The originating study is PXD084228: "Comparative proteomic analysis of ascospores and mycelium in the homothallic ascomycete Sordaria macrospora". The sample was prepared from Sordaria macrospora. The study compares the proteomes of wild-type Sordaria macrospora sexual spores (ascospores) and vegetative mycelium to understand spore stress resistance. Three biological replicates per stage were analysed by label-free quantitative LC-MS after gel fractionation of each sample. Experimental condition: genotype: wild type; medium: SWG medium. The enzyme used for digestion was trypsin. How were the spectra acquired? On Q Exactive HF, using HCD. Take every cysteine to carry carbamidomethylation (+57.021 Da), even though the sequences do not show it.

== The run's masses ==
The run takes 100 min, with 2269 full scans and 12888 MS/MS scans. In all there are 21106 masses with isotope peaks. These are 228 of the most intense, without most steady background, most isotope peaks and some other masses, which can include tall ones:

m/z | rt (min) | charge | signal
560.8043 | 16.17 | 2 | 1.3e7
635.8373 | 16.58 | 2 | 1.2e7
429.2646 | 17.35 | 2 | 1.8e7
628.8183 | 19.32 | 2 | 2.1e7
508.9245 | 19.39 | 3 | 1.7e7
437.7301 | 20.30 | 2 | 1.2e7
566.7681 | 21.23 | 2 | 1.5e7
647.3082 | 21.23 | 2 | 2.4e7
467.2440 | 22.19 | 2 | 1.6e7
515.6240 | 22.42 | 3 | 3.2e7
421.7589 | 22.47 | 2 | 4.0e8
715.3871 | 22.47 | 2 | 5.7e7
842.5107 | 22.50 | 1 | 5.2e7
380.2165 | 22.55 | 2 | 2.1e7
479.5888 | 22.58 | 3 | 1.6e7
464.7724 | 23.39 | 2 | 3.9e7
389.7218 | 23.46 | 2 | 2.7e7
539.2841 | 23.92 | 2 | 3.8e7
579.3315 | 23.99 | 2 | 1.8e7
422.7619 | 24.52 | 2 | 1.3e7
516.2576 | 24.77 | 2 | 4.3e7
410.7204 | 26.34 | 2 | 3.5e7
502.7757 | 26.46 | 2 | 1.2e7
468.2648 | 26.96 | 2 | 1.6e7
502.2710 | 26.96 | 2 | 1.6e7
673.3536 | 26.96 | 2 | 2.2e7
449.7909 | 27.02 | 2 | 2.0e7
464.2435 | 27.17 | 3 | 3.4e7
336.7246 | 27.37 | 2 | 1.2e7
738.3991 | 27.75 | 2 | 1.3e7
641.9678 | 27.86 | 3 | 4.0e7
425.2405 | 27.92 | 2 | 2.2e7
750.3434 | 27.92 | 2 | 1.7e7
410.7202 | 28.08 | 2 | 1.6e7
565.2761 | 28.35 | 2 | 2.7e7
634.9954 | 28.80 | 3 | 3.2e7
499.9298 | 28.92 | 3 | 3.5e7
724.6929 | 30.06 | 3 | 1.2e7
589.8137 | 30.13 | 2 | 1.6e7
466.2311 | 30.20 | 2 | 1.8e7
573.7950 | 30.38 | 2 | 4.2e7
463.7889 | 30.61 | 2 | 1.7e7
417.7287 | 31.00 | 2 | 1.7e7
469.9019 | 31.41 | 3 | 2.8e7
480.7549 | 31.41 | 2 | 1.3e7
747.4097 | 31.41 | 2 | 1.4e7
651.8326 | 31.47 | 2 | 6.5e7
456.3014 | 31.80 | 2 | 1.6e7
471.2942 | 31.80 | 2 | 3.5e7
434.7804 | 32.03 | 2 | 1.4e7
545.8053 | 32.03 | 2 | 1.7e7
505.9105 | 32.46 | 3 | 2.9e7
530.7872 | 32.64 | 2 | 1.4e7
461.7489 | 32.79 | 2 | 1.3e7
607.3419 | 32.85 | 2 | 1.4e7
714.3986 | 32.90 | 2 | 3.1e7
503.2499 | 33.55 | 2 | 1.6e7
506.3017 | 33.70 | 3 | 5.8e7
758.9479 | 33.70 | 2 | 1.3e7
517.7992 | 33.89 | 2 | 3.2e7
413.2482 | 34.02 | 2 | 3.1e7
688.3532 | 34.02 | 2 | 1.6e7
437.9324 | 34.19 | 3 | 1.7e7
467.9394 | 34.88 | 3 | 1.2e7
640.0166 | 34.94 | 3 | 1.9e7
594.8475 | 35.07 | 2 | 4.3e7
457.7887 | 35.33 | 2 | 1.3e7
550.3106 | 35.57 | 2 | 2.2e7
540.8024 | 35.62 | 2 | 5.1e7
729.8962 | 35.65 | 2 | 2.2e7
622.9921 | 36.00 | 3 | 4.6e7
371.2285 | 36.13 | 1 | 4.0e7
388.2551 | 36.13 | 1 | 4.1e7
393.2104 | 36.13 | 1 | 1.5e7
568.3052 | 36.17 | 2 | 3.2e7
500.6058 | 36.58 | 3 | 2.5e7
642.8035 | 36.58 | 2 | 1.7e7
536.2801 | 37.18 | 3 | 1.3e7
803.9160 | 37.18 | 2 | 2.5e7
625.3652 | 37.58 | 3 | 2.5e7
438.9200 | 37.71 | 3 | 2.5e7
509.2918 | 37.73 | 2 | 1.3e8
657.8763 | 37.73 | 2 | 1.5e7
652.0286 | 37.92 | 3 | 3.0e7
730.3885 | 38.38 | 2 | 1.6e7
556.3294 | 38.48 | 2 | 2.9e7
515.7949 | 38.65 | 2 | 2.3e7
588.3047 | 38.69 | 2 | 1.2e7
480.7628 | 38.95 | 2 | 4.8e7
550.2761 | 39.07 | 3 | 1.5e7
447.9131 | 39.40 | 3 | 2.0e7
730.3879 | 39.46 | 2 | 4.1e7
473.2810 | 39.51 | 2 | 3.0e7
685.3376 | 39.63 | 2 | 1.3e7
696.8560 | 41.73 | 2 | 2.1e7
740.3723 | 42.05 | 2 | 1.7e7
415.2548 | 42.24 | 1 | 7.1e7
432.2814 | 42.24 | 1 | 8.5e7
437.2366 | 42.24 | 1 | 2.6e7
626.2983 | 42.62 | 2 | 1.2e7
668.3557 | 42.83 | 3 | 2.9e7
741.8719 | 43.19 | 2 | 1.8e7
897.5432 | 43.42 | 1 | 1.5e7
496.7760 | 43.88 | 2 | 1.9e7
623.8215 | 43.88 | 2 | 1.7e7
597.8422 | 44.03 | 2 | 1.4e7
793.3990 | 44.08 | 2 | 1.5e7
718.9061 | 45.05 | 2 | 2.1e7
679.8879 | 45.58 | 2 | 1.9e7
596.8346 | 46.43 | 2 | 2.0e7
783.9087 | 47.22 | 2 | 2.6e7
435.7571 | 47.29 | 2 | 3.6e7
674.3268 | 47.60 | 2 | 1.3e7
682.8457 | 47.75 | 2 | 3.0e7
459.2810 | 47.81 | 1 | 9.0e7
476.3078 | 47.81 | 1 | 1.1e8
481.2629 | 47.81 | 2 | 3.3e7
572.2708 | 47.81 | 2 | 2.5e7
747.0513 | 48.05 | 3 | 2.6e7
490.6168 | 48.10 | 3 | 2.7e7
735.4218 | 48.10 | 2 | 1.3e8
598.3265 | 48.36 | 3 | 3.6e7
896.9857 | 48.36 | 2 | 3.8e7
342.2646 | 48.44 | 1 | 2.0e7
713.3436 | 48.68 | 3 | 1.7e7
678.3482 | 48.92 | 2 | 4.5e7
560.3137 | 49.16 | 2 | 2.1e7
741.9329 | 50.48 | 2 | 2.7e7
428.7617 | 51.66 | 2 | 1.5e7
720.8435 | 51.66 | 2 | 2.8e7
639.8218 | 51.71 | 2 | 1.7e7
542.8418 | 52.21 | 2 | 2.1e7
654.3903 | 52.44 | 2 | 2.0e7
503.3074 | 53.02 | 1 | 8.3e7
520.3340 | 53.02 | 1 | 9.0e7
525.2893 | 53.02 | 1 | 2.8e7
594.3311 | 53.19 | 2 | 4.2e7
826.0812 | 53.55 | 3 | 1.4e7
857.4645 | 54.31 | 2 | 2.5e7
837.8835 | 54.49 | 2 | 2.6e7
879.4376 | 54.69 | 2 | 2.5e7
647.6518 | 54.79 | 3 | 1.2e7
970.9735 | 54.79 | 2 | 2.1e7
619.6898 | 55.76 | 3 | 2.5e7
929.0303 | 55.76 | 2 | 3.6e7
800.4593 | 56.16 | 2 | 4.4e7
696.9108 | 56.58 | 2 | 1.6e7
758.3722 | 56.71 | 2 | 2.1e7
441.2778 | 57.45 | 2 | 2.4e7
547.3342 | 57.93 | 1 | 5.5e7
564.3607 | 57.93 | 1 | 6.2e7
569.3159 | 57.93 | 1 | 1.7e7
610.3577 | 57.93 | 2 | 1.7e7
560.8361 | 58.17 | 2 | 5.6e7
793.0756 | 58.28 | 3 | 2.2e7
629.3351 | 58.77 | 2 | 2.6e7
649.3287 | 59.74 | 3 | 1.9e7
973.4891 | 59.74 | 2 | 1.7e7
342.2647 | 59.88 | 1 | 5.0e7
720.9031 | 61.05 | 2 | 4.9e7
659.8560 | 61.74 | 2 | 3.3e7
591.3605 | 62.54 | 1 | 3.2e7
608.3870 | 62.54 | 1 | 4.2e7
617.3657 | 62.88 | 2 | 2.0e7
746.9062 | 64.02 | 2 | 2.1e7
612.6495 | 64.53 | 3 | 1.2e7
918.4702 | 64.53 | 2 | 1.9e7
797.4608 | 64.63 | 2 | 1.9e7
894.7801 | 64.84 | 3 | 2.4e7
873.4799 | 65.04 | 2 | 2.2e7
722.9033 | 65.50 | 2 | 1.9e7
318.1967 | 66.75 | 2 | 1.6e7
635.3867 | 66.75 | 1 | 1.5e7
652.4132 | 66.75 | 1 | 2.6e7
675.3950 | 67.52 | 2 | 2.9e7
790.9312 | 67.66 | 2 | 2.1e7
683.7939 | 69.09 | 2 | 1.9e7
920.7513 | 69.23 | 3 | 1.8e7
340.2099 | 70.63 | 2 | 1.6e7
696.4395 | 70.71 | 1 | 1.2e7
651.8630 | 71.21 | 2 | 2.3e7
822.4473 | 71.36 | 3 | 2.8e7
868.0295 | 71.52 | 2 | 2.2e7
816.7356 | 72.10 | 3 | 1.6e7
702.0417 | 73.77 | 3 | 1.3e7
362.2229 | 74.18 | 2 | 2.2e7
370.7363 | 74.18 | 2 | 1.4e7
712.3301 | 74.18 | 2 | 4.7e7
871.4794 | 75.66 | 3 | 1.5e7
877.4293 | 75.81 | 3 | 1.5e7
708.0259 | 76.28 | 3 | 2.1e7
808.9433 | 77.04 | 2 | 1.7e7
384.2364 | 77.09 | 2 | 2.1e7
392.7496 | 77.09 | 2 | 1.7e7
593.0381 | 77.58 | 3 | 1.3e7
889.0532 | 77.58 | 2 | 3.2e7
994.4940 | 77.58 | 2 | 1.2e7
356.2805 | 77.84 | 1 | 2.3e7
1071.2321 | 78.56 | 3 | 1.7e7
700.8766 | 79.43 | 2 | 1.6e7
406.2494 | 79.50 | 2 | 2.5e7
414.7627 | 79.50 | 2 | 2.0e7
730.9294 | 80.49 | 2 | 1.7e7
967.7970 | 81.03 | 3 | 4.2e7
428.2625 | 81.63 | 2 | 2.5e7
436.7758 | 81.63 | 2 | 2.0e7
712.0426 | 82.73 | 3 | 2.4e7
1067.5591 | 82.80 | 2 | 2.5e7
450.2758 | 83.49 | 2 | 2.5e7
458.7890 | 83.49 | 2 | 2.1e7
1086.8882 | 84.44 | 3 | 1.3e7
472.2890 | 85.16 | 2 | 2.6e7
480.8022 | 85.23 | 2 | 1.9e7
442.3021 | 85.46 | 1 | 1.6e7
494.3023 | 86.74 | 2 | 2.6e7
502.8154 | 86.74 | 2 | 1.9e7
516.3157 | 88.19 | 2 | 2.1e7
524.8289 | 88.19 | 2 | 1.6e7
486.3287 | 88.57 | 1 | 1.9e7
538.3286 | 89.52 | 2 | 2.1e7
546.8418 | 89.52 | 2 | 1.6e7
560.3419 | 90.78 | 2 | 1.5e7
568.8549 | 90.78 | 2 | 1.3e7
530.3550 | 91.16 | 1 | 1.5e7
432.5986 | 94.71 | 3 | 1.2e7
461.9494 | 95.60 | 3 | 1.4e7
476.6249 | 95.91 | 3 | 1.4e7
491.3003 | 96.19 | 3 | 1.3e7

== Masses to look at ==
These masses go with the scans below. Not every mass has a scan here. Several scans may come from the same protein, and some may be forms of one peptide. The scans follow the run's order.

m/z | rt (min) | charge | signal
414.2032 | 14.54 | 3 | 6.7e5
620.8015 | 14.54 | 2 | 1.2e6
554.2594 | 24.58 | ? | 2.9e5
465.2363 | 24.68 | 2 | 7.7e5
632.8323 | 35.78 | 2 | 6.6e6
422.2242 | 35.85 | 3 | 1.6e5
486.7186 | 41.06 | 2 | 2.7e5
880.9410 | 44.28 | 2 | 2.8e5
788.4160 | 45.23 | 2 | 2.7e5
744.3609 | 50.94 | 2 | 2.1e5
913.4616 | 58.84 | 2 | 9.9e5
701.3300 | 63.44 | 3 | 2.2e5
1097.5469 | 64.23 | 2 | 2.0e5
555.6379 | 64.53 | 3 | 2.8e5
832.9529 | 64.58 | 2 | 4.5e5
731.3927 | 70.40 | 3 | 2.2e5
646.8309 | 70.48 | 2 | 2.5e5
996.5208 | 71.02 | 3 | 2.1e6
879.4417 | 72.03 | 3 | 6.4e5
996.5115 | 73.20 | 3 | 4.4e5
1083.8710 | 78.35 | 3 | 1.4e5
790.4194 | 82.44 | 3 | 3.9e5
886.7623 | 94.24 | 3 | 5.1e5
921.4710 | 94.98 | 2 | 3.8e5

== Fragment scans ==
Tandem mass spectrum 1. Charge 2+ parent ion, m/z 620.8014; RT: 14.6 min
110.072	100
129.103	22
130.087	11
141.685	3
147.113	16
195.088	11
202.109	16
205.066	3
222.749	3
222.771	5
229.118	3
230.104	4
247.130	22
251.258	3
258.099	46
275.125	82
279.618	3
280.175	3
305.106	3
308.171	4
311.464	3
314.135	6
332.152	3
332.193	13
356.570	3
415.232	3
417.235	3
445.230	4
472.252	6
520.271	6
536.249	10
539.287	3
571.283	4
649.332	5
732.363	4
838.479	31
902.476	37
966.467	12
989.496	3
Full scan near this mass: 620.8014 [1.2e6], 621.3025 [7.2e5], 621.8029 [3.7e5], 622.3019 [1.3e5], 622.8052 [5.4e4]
Candidates, best first:
- HHGIM[Oxidation]IGM[Oxidation]GQK (confident)
Fragment assignments:
110.072	100	immonium H
129.103	22	y1-H2O
130.087	11	y1-NH3
141.685	3	n/a
147.113	16	y1
195.088	11	int(HG)
202.109	16	n/a
205.066	3	int(GM[Oxidation])
222.749	3	n/a
222.771	5	n/a
229.118	3	n/a
230.104	4	n/a
247.130	22	a2
251.258	3	n/a
258.099	46	n/a
275.125	82	b2
279.618	3	n/a
280.175	3	n/a
305.106	3	n/a
308.171	4	int(HGI)
311.464	3	n/a
314.135	6	b3-H2O
332.152	3	n/a
332.193	13	y3
356.570	3	n/a
415.232	3	y4-CH4SO
417.235	3	a4
445.230	4	b4
472.252	6	y5-CH4SO
520.271	6	n/a
536.249	10	y5
539.287	3	n/a
571.283	4	n/a
649.332	5	y6
732.363	4	n/a
838.479	31	n/a
902.476	37	y9-CH4SO
966.467	12	y9
989.496	3	n/a

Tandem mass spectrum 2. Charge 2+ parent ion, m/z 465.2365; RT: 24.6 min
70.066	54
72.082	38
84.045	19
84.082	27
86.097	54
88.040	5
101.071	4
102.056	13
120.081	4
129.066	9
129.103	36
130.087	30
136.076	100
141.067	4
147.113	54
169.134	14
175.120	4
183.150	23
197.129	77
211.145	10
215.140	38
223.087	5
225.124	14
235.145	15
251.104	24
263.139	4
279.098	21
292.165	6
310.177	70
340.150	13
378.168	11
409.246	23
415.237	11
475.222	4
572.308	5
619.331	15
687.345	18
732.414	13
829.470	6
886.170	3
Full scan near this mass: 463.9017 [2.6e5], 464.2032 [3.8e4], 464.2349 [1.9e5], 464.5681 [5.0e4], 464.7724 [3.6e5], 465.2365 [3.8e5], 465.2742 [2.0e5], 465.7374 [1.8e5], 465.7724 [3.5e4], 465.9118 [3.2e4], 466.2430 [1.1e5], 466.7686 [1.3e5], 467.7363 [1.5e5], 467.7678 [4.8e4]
Candidates, best first:
- ELDYVYK (confident)
Fragment assignments:
70.066	54	n/a
72.082	38	immonium V
84.045	19	immonium E-H2O
84.082	27	immonium K-NH3
86.097	54	immonium L/I
88.040	5	immonium D
101.071	4	n/a
102.056	13	a1
120.081	4	n/a
129.066	9	n/a
129.103	36	y1-H2O
130.087	30	y1-NH3
136.076	100	immonium Y
141.067	4	n/a
147.113	54	y1
169.134	14	n/a
175.120	4	n/a
183.150	23	n/a
197.129	77	n/a
211.145	10	n/a
215.140	38	a2
223.087	5	n/a
225.124	14	b2-H2O
235.145	15	int(YV-CO)
251.104	24	int(DY-CO)
263.139	4	int(YV)
279.098	21	int(DY)
292.165	6	y2-H2O
310.177	70	y2
340.150	13	b3-H2O
378.168	11	int(DYV)
409.246	23	y3
415.237	11	n/a
475.222	4	n/a
572.308	5	y4
619.331	15	n/a
687.345	18	y5
732.414	13	n/a
829.470	6	n/a
886.170	3	n/a

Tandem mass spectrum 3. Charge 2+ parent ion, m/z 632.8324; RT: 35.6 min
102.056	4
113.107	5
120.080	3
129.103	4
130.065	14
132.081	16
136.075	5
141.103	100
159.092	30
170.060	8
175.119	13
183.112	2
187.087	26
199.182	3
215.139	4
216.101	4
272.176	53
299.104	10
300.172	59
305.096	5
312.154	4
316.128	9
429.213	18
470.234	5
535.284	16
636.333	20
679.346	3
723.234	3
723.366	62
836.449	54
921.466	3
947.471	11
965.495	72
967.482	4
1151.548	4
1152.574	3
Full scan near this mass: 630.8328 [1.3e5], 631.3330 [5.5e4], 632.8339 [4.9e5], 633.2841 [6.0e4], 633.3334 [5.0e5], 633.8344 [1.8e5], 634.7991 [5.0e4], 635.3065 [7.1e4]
Candidates, best first:
- LWELSTGTTTR (confident)
Fragment assignments:
102.056	4	immonium E
113.107	5	n/a
120.080	3	n/a
129.103	4	n/a
130.065	14	n/a
132.081	16	n/a
136.075	5	n/a
141.103	100	n/a
159.092	30	immonium W
170.060	8	n/a
175.119	13	y1
183.112	2	n/a
187.087	26	n/a
199.182	3	n/a
215.139	4	n/a
216.101	4	n/a
272.176	53	a2
299.104	10	n/a
300.172	59	b2
305.096	5	n/a
312.154	4	n/a
316.128	9	int(WE)
429.213	18	b3
470.234	5	n/a
535.284	16	y5
636.333	20	y6
679.346	3	n/a
723.234	3	n/a
723.366	62	y7
836.449	54	y8
921.466	3	n/a
947.471	11	n/a
965.495	72	y9
967.482	4	n/a
1151.548	4	n/a
1152.574	3	n/a

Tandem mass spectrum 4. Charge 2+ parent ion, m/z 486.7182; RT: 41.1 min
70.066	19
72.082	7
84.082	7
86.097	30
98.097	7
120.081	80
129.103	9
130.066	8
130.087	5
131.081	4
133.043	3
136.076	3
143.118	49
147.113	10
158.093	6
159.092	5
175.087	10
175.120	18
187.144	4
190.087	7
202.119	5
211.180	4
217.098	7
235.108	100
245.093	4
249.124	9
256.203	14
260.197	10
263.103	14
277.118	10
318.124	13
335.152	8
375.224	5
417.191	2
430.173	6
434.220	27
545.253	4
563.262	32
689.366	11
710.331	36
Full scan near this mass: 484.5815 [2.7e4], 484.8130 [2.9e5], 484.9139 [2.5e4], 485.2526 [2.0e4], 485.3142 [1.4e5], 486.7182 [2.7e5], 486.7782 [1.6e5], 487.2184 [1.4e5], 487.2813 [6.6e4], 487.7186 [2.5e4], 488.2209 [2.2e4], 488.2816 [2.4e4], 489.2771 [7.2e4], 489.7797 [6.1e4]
Candidates, best first:
- DFFEVCR (confident)
Fragment assignments:
70.066	19	n/a
72.082	7	immonium V
84.082	7	n/a
86.097	30	n/a
98.097	7	n/a
120.081	80	immonium F
129.103	9	n/a
130.066	8	n/a
130.087	5	n/a
131.081	4	n/a
133.043	3	immonium C(cam)
136.076	3	n/a
143.118	49	n/a
147.113	10	n/a
158.093	6	y1-NH3
159.092	5	n/a
175.087	10	n/a
175.120	18	y1
187.144	4	n/a
190.087	7	n/a
202.119	5	n/a
211.180	4	n/a
217.098	7	n/a
235.108	100	a2
245.093	4	b2-H2O
249.124	9	int(FE-CO)
256.203	14	n/a
260.197	10	n/a
263.103	14	b2
277.118	10	int(FE)
318.124	13	y2-NH3
335.152	8	y2
375.224	5	n/a
417.191	2	y3-NH3
430.173	6	n/a
434.220	27	y3
545.253	4	y4-H2O
563.262	32	y4
689.366	11	n/a
710.331	36	y5

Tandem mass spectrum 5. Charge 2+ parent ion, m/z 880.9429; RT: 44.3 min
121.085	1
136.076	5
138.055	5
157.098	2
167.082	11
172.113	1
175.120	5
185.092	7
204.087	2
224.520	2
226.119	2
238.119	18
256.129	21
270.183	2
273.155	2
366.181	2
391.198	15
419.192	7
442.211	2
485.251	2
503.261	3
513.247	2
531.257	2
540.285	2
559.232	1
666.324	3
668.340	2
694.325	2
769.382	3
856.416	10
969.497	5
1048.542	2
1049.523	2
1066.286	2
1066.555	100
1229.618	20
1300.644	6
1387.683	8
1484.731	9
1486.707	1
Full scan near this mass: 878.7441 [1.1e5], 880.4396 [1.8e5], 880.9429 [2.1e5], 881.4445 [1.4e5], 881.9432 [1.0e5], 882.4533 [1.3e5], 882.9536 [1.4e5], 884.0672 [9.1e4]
Candidates, best first: no confident match

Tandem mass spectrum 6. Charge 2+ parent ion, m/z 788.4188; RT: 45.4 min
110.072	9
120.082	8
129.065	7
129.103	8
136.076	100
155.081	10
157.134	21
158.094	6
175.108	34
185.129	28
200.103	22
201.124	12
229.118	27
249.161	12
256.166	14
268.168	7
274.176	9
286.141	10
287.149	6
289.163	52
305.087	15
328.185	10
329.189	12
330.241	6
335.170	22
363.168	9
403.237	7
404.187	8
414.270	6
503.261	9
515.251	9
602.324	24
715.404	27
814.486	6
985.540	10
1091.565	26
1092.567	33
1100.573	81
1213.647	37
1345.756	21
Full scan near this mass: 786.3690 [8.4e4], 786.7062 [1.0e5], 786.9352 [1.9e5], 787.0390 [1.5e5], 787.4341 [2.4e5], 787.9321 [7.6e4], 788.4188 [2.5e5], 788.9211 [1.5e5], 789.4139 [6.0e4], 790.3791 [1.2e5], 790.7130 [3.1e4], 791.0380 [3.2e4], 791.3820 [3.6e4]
Candidates, best first:
- AGAYLN[Deamidated]GNVIVVDGGR (fairly confident)
Fragment assignments:
110.072	9	n/a
120.082	8	n/a
129.065	7	b2
129.103	8	n/a
136.076	100	immonium Y
155.081	10	n/a
157.134	21	n/a
158.094	6	y1-NH3
175.108	34	n/a
185.129	28	n/a
200.103	22	b3
201.124	12	int(LN[Deamidated]-CO)
229.118	27	int(LN[Deamidated])
249.161	12	n/a
256.166	14	n/a
268.168	7	n/a
274.176	9	n/a
286.141	10	int(LN[Deamidated]G)
287.149	6	n/a
289.163	52	y3
305.087	15	n/a
328.185	10	n/a
329.189	12	n/a
330.241	6	n/a
335.170	22	a4
363.168	9	b4
403.237	7	n/a
404.187	8	y4
414.270	6	n/a
503.261	9	y5
515.251	9	n/a
602.324	24	y6
715.404	27	y7
814.486	6	y8
985.540	10	y10
1091.565	26	n/a
1092.567	33	n/a
1100.573	81	y11
1213.647	37	y12
1345.756	21	n/a

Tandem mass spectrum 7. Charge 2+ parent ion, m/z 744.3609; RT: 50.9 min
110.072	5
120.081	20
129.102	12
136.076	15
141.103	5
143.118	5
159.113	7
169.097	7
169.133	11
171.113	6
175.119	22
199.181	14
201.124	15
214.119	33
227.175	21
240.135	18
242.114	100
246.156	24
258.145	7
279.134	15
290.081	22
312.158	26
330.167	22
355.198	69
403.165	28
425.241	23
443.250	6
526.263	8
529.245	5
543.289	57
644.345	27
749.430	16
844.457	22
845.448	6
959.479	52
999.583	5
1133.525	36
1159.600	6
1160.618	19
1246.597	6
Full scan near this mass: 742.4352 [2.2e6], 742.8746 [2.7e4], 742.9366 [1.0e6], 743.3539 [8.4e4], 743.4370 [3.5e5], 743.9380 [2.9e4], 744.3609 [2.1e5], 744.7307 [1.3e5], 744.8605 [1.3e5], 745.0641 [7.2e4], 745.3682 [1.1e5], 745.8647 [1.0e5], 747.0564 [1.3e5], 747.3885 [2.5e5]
Candidates, best first: no reliable match

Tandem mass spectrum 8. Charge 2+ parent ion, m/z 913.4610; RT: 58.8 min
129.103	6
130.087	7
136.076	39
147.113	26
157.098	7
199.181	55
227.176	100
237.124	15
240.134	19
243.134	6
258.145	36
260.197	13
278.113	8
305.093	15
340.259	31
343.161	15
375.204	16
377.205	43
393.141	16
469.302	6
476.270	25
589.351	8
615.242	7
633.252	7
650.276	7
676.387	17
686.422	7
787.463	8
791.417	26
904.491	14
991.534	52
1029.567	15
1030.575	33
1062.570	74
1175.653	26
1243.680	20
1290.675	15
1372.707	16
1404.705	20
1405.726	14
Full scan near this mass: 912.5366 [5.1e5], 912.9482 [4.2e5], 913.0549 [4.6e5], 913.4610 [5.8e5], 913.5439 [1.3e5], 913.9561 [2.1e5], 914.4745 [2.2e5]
Candidates, best first: unidentified

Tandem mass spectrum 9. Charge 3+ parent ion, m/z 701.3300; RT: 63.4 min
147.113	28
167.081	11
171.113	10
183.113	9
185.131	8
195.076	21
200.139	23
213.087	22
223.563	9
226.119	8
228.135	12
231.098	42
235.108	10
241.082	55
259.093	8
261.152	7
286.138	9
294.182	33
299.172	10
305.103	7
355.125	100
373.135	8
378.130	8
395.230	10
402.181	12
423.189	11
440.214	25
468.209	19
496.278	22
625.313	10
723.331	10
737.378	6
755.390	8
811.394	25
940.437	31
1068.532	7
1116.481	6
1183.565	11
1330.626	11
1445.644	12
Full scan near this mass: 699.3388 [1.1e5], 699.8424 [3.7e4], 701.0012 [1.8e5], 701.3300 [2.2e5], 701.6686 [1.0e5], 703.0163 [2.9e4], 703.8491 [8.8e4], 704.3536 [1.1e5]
Candidates, best first:
- EENLAVDFDKEWETTFK via the M+1 peak (confident)
Fragment assignments:
147.113	28	y1
167.081	11	n/a
171.113	10	int(AV)
183.113	9	n/a
185.131	8	n/a
195.076	21	n/a
200.139	23	int(NL-CO)
213.087	22	n/a
223.563	9	n/a
226.119	8	n/a
228.135	12	int(NL)
231.098	42	a2
235.108	10	n/a
241.082	55	b2-H2O
259.093	8	b2
261.152	7	n/a
286.138	9	int(AVD)
294.182	33	y2
299.172	10	int(NLA)
305.103	7	n/a
355.125	100	b3-H2O
373.135	8	b3
378.130	8	int(DFD)
395.230	10	y3
402.181	12	n/a
423.189	11	n/a
440.214	25	n/a
468.209	19	b4-H2O
496.278	22	y4
625.313	10	y5
723.331	10	y11(2+)
737.378	6	n/a
755.390	8	n/a
811.394	25	y6
940.437	31	y7
1068.532	7	y8
1116.481	6	n/a
1183.565	11	y9
1330.626	11	y10
1445.644	12	y11

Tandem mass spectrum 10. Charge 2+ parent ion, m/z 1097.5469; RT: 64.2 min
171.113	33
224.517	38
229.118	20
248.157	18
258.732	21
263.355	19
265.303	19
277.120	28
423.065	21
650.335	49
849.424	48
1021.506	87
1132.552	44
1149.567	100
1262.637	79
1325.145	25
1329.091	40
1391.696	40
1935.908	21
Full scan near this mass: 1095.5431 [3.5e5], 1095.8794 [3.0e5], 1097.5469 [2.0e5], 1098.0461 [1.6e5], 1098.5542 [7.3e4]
Candidates, best first:
- VALDFEQEIQTAAQSSSLEK (fairly confident)
Fragment assignments:
171.113	33	b2
224.517	38	n/a
229.118	20	int(LD)
248.157	18	n/a
258.732	21	n/a
263.355	19	n/a
265.303	19	n/a
277.120	28	n/a
423.065	21	n/a
650.335	49	y6
849.424	48	y8
1021.506	87	y10
1132.552	44	y11-NH3
1149.567	100	y11
1262.637	79	y12
1325.145	25	n/a
1329.091	40	n/a
1391.696	40	y13
1935.908	21	n/a

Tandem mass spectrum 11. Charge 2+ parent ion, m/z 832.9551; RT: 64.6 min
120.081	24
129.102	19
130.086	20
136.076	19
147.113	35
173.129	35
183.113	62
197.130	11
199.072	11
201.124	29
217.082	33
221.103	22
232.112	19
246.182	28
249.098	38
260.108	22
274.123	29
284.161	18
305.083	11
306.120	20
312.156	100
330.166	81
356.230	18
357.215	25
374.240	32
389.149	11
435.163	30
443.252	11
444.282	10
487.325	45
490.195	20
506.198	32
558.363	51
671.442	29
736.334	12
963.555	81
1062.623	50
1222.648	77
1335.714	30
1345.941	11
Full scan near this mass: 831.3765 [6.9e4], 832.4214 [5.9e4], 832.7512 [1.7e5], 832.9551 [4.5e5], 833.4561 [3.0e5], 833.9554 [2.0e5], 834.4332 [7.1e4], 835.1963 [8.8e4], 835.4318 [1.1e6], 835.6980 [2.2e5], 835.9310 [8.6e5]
Candidates, best first:
- ISELCVEYLALQVK (confident)
Fragment assignments:
120.081	24	n/a
129.102	19	y1-H2O
130.086	20	y1-NH3
136.076	19	immonium Y
147.113	35	y1
173.129	35	a2
183.113	62	b2-H2O
197.130	11	n/a
199.072	11	int(SE-H2O)
201.124	29	b2
217.082	33	int(SE)
221.103	22	n/a
232.112	19	int(CV-CO)
246.182	28	y2
249.098	38	n/a
260.108	22	int(CV)
274.123	29	int(LC)
284.161	18	n/a
305.083	11	n/a
306.120	20	n/a
312.156	100	b3-H2O
330.166	81	b3
356.230	18	y3-H2O
357.215	25	y3-NH3
374.240	32	y3
389.149	11	int(CVE)
435.163	30	n/a
443.252	11	b4
444.282	10	n/a
487.325	45	y4
490.195	20	int(SELC)
506.198	32	n/a
558.363	51	y5
671.442	29	y6
736.334	12	n/a
963.555	81	y8
1062.623	50	y9
1222.648	77	y10
1335.714	30	n/a
1345.941	11	n/a

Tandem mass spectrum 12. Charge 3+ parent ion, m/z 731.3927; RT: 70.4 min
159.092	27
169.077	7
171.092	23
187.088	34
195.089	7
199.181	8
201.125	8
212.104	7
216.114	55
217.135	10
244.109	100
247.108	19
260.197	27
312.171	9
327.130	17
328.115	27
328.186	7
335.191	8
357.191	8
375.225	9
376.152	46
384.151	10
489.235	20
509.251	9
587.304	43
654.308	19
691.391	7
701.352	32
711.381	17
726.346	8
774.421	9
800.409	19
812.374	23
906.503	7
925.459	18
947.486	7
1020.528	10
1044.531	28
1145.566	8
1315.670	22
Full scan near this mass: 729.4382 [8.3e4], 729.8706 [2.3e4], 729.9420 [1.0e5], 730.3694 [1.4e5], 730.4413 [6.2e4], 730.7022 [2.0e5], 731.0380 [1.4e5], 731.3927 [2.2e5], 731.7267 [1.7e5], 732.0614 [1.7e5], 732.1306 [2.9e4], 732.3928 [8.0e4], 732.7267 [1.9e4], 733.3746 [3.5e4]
Candidates, best first:
- GWIVNLGHGITPFVNPDDLK (confident)
Fragment assignments:
159.092	27	immonium W
169.077	7	n/a
171.092	23	n/a
187.088	34	n/a
195.089	7	int(GH)
199.181	8	n/a
201.125	8	n/a
212.104	7	int(NP)
216.114	55	a2
217.135	10	n/a
244.109	100	b2
247.108	19	n/a
260.197	27	y2
312.171	9	n/a
327.130	17	int(NPD)
328.115	27	int(PDD)
328.186	7	n/a
335.191	8	n/a
357.191	8	b3
375.225	9	y3
376.152	46	n/a
384.151	10	n/a
489.235	20	n/a
509.251	9	n/a
587.304	43	y5
654.308	19	n/a
691.391	7	n/a
701.352	32	y6
711.381	17	n/a
726.346	8	n/a
774.421	9	n/a
800.409	19	y7
812.374	23	n/a
906.503	7	n/a
925.459	18	n/a
947.486	7	y8
1020.528	10	n/a
1044.531	28	y9
1145.566	8	y10
1315.670	22	y12

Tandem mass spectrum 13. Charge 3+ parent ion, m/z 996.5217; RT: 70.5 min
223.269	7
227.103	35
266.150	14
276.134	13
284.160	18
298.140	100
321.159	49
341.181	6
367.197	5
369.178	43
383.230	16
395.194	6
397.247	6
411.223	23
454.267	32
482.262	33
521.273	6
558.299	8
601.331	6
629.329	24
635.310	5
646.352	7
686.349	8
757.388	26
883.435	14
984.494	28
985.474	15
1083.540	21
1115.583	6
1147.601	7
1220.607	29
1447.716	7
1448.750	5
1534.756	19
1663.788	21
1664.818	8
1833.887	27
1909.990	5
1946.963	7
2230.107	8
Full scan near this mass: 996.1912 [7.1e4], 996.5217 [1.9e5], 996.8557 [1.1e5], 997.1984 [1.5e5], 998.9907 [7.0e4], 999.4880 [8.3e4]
Candidates, best first:
- APEALFQPSVLGLESGGIHVTTFNS[Formyl]IM[Oxidation]K (doubtful)
- APEALFQPSVLGLESGGIHVT[Formyl]TFNSIM[Oxidation]K (doubtful)
- APEALFQPSVLGLESGGIHVTT[Formyl]FNSIM[Oxidation]K (doubtful)
These differ only in where the modification sits.
Fragment assignments, taking the likeliest candidate:
223.269	7	n/a
227.103	35	n/a
266.150	14	int(PSV-H2O)
276.134	13	n/a
284.160	18	int(PSV)
298.140	100	b3
321.159	49	n/a
341.181	6	a4
367.197	5	n/a
369.178	43	b4
383.230	16	n/a
395.194	6	n/a
397.247	6	int(PSVL)
411.223	23	int(PEAL)
454.267	32	a5
482.262	33	b5
521.273	6	n/a
558.299	8	n/a
601.331	6	a6
629.329	24	b6
635.310	5	n/a
646.352	7	n/a
686.349	8	int(PEALFQ)
757.388	26	b7
883.435	14	n/a
984.494	28	n/a
985.474	15	y8
1083.540	21	n/a
1115.583	6	n/a
1147.601	7	n/a
1220.607	29	n/a
1447.716	7	n/a
1448.750	5	n/a
1534.756	19	n/a
1663.788	21	n/a
1664.818	8	n/a
1833.887	27	n/a
1909.990	5	n/a
1946.963	7	n/a
2230.107	8	n/a

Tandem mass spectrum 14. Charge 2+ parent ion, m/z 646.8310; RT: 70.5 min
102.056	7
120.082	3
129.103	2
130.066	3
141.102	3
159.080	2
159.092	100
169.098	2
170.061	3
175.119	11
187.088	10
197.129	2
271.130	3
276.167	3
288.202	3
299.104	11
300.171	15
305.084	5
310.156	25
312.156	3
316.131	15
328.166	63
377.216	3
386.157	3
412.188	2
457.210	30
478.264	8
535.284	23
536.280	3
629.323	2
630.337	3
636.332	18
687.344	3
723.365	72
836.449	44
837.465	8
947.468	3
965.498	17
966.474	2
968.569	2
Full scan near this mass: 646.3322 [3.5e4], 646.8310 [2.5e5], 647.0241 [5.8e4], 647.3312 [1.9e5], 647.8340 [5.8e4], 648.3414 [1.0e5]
Relative to scan 3, the neutral mass is about 28.00 Da heavier. Shared peaks include scan 3's y1, y5, y6, y7, y8 and y9. Shifted by that mass: that scan's b2 to 328.166, b3 to 457.210.
Candidates, best first:
- [Formyl]-LWELSTGTTTR (fairly confident)
Fragment assignments:
102.056	7	immonium E
120.082	3	n/a
129.103	2	n/a
130.066	3	n/a
141.102	3	n/a
159.080	2	n/a
159.092	100	immonium W
169.098	2	n/a
170.061	3	n/a
175.119	11	y1
187.088	10	n/a
197.129	2	n/a
271.130	3	n/a
276.167	3	y2
288.202	3	n/a
299.104	11	n/a
300.171	15	a2
305.084	5	n/a
310.156	25	b2-H2O
312.156	3	n/a
316.131	15	int(WE)
328.166	63	b2
377.216	3	y3
386.157	3	n/a
412.188	2	n/a
457.210	30	b3
478.264	8	y4
535.284	23	y5
536.280	3	n/a
629.323	2	n/a
630.337	3	n/a
636.332	18	y6
687.344	3	n/a
723.365	72	y7
836.449	44	y8
837.465	8	n/a
947.468	3	n/a
965.498	17	y9
966.474	2	n/a
968.569	2	n/a

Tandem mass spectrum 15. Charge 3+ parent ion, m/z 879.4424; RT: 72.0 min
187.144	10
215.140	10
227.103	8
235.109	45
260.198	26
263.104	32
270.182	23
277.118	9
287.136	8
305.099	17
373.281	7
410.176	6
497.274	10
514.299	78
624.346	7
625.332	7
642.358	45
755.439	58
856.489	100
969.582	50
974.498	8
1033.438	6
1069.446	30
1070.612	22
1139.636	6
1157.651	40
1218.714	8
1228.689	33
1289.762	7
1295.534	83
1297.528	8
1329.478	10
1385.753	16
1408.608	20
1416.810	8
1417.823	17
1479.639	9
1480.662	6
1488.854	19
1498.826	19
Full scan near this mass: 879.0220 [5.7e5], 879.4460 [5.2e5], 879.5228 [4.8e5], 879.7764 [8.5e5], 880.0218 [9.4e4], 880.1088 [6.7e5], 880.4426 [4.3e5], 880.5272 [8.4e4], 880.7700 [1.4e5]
Candidates, best first:
- DFFEVCRDPEIASTLTLQPIER (confident)
Fragment assignments:
187.144	10	int(TL-CO)
215.140	10	int(TL)
227.103	8	int(PE)
235.109	45	a2
260.198	26	n/a
263.104	32	b2
270.182	23	n/a
277.118	9	int(FE)
287.136	8	y2-NH3
305.099	17	n/a
373.281	7	n/a
410.176	6	b3
497.274	10	y4-NH3
514.299	78	y4
624.346	7	y5-H2O
625.332	7	y5-NH3
642.358	45	y5
755.439	58	y6
856.489	100	y7
969.582	50	y8
974.498	8	n/a
1033.438	6	n/a
1069.446	30	b8
1070.612	22	y9
1139.636	6	y10-H2O
1157.651	40	y10
1218.714	8	n/a
1228.689	33	y11
1289.762	7	n/a
1295.534	83	b10
1297.528	8	n/a
1329.478	10	n/a
1385.753	16	n/a
1408.608	20	b11
1416.810	8	n/a
1417.823	17	n/a
1479.639	9	b12
1480.662	6	n/a
1488.854	19	n/a
1498.826	19	n/a

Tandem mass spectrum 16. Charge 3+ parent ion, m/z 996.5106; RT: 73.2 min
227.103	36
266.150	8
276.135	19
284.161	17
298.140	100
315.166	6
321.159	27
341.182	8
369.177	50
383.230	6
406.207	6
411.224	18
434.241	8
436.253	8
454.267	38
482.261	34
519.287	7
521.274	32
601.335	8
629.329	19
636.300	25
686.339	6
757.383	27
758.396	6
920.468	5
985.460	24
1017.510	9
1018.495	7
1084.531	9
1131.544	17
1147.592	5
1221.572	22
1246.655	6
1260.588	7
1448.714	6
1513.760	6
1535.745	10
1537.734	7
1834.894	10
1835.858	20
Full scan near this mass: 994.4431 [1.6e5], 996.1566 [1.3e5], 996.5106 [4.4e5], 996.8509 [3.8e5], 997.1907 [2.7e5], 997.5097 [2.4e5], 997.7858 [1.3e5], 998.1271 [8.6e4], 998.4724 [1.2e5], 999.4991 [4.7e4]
Candidates, best first:
- APEALFQPSVLGLESGGIHVTTFNS[Formyl]IM[Oxidation]K (doubtful)
Fragment assignments:
227.103	36	int(PE)
266.150	8	int(PSV-H2O)
276.135	19	y2-H2O
284.161	17	int(PSV)
298.140	100	b3
315.166	6	int(SGGI)
321.159	27	n/a
341.182	8	a4
369.177	50	b4
383.230	6	n/a
406.207	6	n/a
411.224	18	int(PEAL)
434.241	8	n/a
436.253	8	n/a
454.267	38	a5
482.261	34	b5
519.287	7	n/a
521.274	32	n/a
601.335	8	a6
629.329	19	b6
636.300	25	y5
686.339	6	n/a
757.383	27	b7
758.396	6	n/a
920.468	5	n/a
985.460	24	y8
1017.510	9	n/a
1018.495	7	n/a
1084.531	9	y9
1131.544	17	n/a
1147.592	5	n/a
1221.572	22	y10
1246.655	6	n/a
1260.588	7	n/a
1448.714	6	y13
1513.760	6	n/a
1535.745	10	y14
1537.734	7	n/a
1834.894	10	y17
1835.858	20	n/a

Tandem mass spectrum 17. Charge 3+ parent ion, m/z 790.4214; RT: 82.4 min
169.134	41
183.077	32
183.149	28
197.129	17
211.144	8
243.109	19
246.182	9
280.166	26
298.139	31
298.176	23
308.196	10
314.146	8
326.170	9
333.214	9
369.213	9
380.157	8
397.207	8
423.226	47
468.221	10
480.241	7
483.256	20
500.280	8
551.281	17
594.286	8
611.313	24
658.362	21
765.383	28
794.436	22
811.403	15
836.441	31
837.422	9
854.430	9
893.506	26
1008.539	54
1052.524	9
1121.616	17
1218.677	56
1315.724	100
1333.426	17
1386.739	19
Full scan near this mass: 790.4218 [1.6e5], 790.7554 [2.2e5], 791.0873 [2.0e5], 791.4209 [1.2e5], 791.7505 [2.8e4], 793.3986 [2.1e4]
Candidates, best first:
- [Acetyl]-SAPVTANQATAPPIDVSNLFSVK (confident)
Fragment assignments:
169.134	41	int(PV-CO)
183.077	32	b2-H2O
183.149	28	int(PI-CO)
197.129	17	int(PV)
211.144	8	int(PI)
243.109	19	int(NQ)
246.182	9	y2
280.166	26	int(PVT-H2O)
298.139	31	b3
298.176	23	int(PVT)
308.196	10	int(PPI)
314.146	8	int(ANQ)
326.170	9	int(PID)
333.214	9	y3
369.213	9	a4
380.157	8	n/a
397.207	8	b4
423.226	47	int(PPID)
468.221	10	n/a
480.241	7	b5-H2O
483.256	20	int(PVTAN)
500.280	8	n/a
551.281	17	b6-H2O
594.286	8	n/a
611.313	24	int(PVTANQ)
658.362	21	y12(2+)
765.383	28	n/a
794.436	22	y7
811.403	15	b8
836.441	31	n/a
837.422	9	n/a
854.430	9	n/a
893.506	26	y8
1008.539	54	y9
1052.524	9	n/a
1121.616	17	y10
1218.677	56	y11
1315.724	100	y12
1333.426	17	n/a
1386.739	19	y13

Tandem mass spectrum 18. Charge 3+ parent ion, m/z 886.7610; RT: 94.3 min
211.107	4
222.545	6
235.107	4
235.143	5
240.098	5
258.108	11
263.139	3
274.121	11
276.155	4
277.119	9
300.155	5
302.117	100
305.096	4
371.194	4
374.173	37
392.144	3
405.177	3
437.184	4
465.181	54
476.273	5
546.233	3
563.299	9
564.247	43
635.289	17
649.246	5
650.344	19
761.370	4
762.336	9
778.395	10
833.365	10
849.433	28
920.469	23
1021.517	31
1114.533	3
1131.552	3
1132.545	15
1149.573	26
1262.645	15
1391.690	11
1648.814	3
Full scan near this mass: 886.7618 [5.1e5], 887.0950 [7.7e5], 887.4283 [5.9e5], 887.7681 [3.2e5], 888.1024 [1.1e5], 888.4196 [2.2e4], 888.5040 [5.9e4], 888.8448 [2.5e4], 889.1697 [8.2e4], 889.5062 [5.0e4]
Against scan 10, the neutral mass is about 464.18 Da heavier. The peaks in common include that scan's y6, y8, y10, y11, y12 and y13. Shifted by that mass: that scan's b2 to 635.289 (b5 here).
Candidates, best first:
- [Formyl]-LCYVALDFEQEIQTAAQSSSLEK (fairly confident)
Fragment assignments:
211.107	4	n/a
222.545	6	n/a
235.107	4	n/a
235.143	5	int(YV-CO)
240.098	5	int(EQ-H2O)
258.108	11	int(EQ)
263.139	3	int(YV)
274.121	11	a2
276.155	4	y2
277.119	9	int(FE)
300.155	5	int(ALD)
302.117	100	b2
305.096	4	n/a
371.194	4	int(QEI)
374.173	37	n/a
392.144	3	int(DFE)
405.177	3	int(FEQ)
437.184	4	a3
465.181	54	b3
476.273	5	y4
546.233	3	b4-H2O
563.299	9	y5
564.247	43	b4
635.289	17	b5
649.246	5	n/a
650.344	19	y6
761.370	4	y7-NH3
762.336	9	n/a
778.395	10	y7
833.365	10	n/a
849.433	28	y8
920.469	23	y9
1021.517	31	y10
1114.533	3	n/a
1131.552	3	y11-H2O
1132.545	15	y11-NH3
1149.573	26	y11
1262.645	15	y12
1391.690	11	y13
1648.814	3	y15

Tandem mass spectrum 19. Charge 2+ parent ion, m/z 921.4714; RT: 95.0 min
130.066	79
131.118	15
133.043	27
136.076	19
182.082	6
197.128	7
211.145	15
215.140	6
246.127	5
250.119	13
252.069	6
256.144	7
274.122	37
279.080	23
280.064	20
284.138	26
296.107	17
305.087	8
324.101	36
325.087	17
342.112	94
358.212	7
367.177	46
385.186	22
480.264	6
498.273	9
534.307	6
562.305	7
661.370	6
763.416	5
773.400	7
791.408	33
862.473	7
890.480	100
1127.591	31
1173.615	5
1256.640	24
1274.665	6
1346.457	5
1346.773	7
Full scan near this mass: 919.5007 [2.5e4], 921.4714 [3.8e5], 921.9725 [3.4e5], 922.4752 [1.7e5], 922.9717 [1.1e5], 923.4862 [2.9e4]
Candidates, best first:
- VPLFGFTGAPWTLLCY (fairly confident)
Fragment assignments:
130.066	79	n/a
131.118	15	n/a
133.043	27	immonium C(cam)
136.076	19	immonium Y
182.082	6	y1
197.128	7	b2
211.145	15	n/a
215.140	6	n/a
246.127	5	n/a
250.119	13	n/a
252.069	6	n/a
256.144	7	n/a
274.122	37	n/a
279.080	23	n/a
280.064	20	n/a
284.138	26	n/a
296.107	17	n/a
305.087	8	n/a
324.101	36	y2-H2O
325.087	17	n/a
342.112	94	y2
358.212	7	int(PLF)
367.177	46	int(PWT-H2O)
385.186	22	int(PWT)
480.264	6	n/a
498.273	9	int(PWTL)
534.307	6	n/a
562.305	7	int(PLFGF)
661.370	6	b6
763.416	5	n/a
773.400	7	n/a
791.408	33	n/a
862.473	7	n/a
890.480	100	b9
1127.591	31	n/a
1173.615	5	b11
1256.640	24	b12-H2O
1274.665	6	b12
1346.457	5	n/a
1346.773	7	n/a

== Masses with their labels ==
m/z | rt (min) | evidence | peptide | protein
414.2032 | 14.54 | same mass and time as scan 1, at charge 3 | HHGIM[Oxidation]IGM[Oxidation]GQK | Actin (A0A8S8ZT67)
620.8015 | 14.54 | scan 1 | HHGIM[Oxidation]IGM[Oxidation]GQK | Actin (A0A8S8ZT67)
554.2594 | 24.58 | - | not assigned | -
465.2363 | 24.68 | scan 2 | ELDYVYK | Uroporphyrinogen decarboxylase (A0A8S8ZYJ6)
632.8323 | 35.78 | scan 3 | LWELSTGTTTR | Guanine nucleotide-binding protein subunit beta-like protein (A0A8S9A073)
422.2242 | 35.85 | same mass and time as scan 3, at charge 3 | LWELSTGTTTR | Guanine nucleotide-binding protein subunit beta-like protein (A0A8S9A073)
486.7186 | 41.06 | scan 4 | DFFEVCR | Uroporphyrinogen decarboxylase (A0A8S8ZYJ6)
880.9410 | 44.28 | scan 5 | not assigned | -
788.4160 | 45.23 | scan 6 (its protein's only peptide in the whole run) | AGAYLN[Deamidated]GNVIVVDGGR | Uncharacterized protein (A0A8S8ZHL7) (rests on one peptide)
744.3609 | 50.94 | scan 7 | not assigned | -
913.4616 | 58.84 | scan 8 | not assigned | -
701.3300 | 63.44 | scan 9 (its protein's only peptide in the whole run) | EENLAVDFDKEWETTFK via the M+1 peak | Uncharacterized protein (A0A8S8ZHL7) (rests on one peptide)
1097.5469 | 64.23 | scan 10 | VALDFEQEIQTAAQSSSLEK | Actin (A0A8S8ZT67)
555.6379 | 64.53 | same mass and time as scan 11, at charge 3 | ISELCVEYLALQVK | Uroporphyrinogen decarboxylase (A0A8S8ZYJ6)
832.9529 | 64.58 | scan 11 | ISELCVEYLALQVK | Uroporphyrinogen decarboxylase (A0A8S8ZYJ6)
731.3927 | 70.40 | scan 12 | GWIVNLGHGITPFVNPDDLK | Uroporphyrinogen decarboxylase (A0A8S8ZYJ6)
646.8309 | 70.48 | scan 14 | [Formyl]-LWELSTGTTTR | Guanine nucleotide-binding protein subunit beta-like protein (A0A8S9A073)
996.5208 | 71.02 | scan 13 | APEALFQPSVLGLESGGIHVTTFNS[Formyl]IM[Oxidation]K (only a guess) | Actin (A0A8S8ZT67), if the peptide is right
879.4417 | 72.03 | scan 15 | DFFEVCRDPEIASTLTLQPIER | Uroporphyrinogen decarboxylase (A0A8S8ZYJ6)
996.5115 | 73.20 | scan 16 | APEALFQPSVLGLESGGIHVTTFNS[Formyl]IM[Oxidation]K (only a guess) | Actin (A0A8S8ZT67), if the peptide is right
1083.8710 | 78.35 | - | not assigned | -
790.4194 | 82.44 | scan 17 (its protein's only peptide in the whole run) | [Acetyl]-SAPVTANQATAPPIDVSNLFSVK | Uncharacterized protein (A0A8S8ZHL7) (rests on one peptide)
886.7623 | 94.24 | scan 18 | [Formyl]-LCYVALDFEQEIQTAAQSSSLEK | Actin (A0A8S8ZT67)
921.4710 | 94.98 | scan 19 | VPLFGFTGAPWTLLCY | Uroporphyrinogen decarboxylase (A0A8S8ZYJ6)

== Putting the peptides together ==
- Scans 1, 10 and 18: 3 peptides of Actin (SMACR_04416, A0A8S8ZT67). These scans cover residues 40-50 and 216-238 of its 375 residues. Scans 13 and 16 may belong here too.
- Scans 2, 4, 11, 12, 15 and 19: 6 peptides of Uroporphyrinogen decarboxylase (SMACR_04821, A0A8S8ZYJ6). These scans cover residues 77-98, 158-164, 177-192, 223-236 and 365-384 of its 398 residues.
- Scans 6, 9 and 17: 3 peptides of Uncharacterized protein (SMACR_03428, A0A8S8ZHL7). These scans cover residues 2-24, 173-189 and 344-359 of its 368 residues.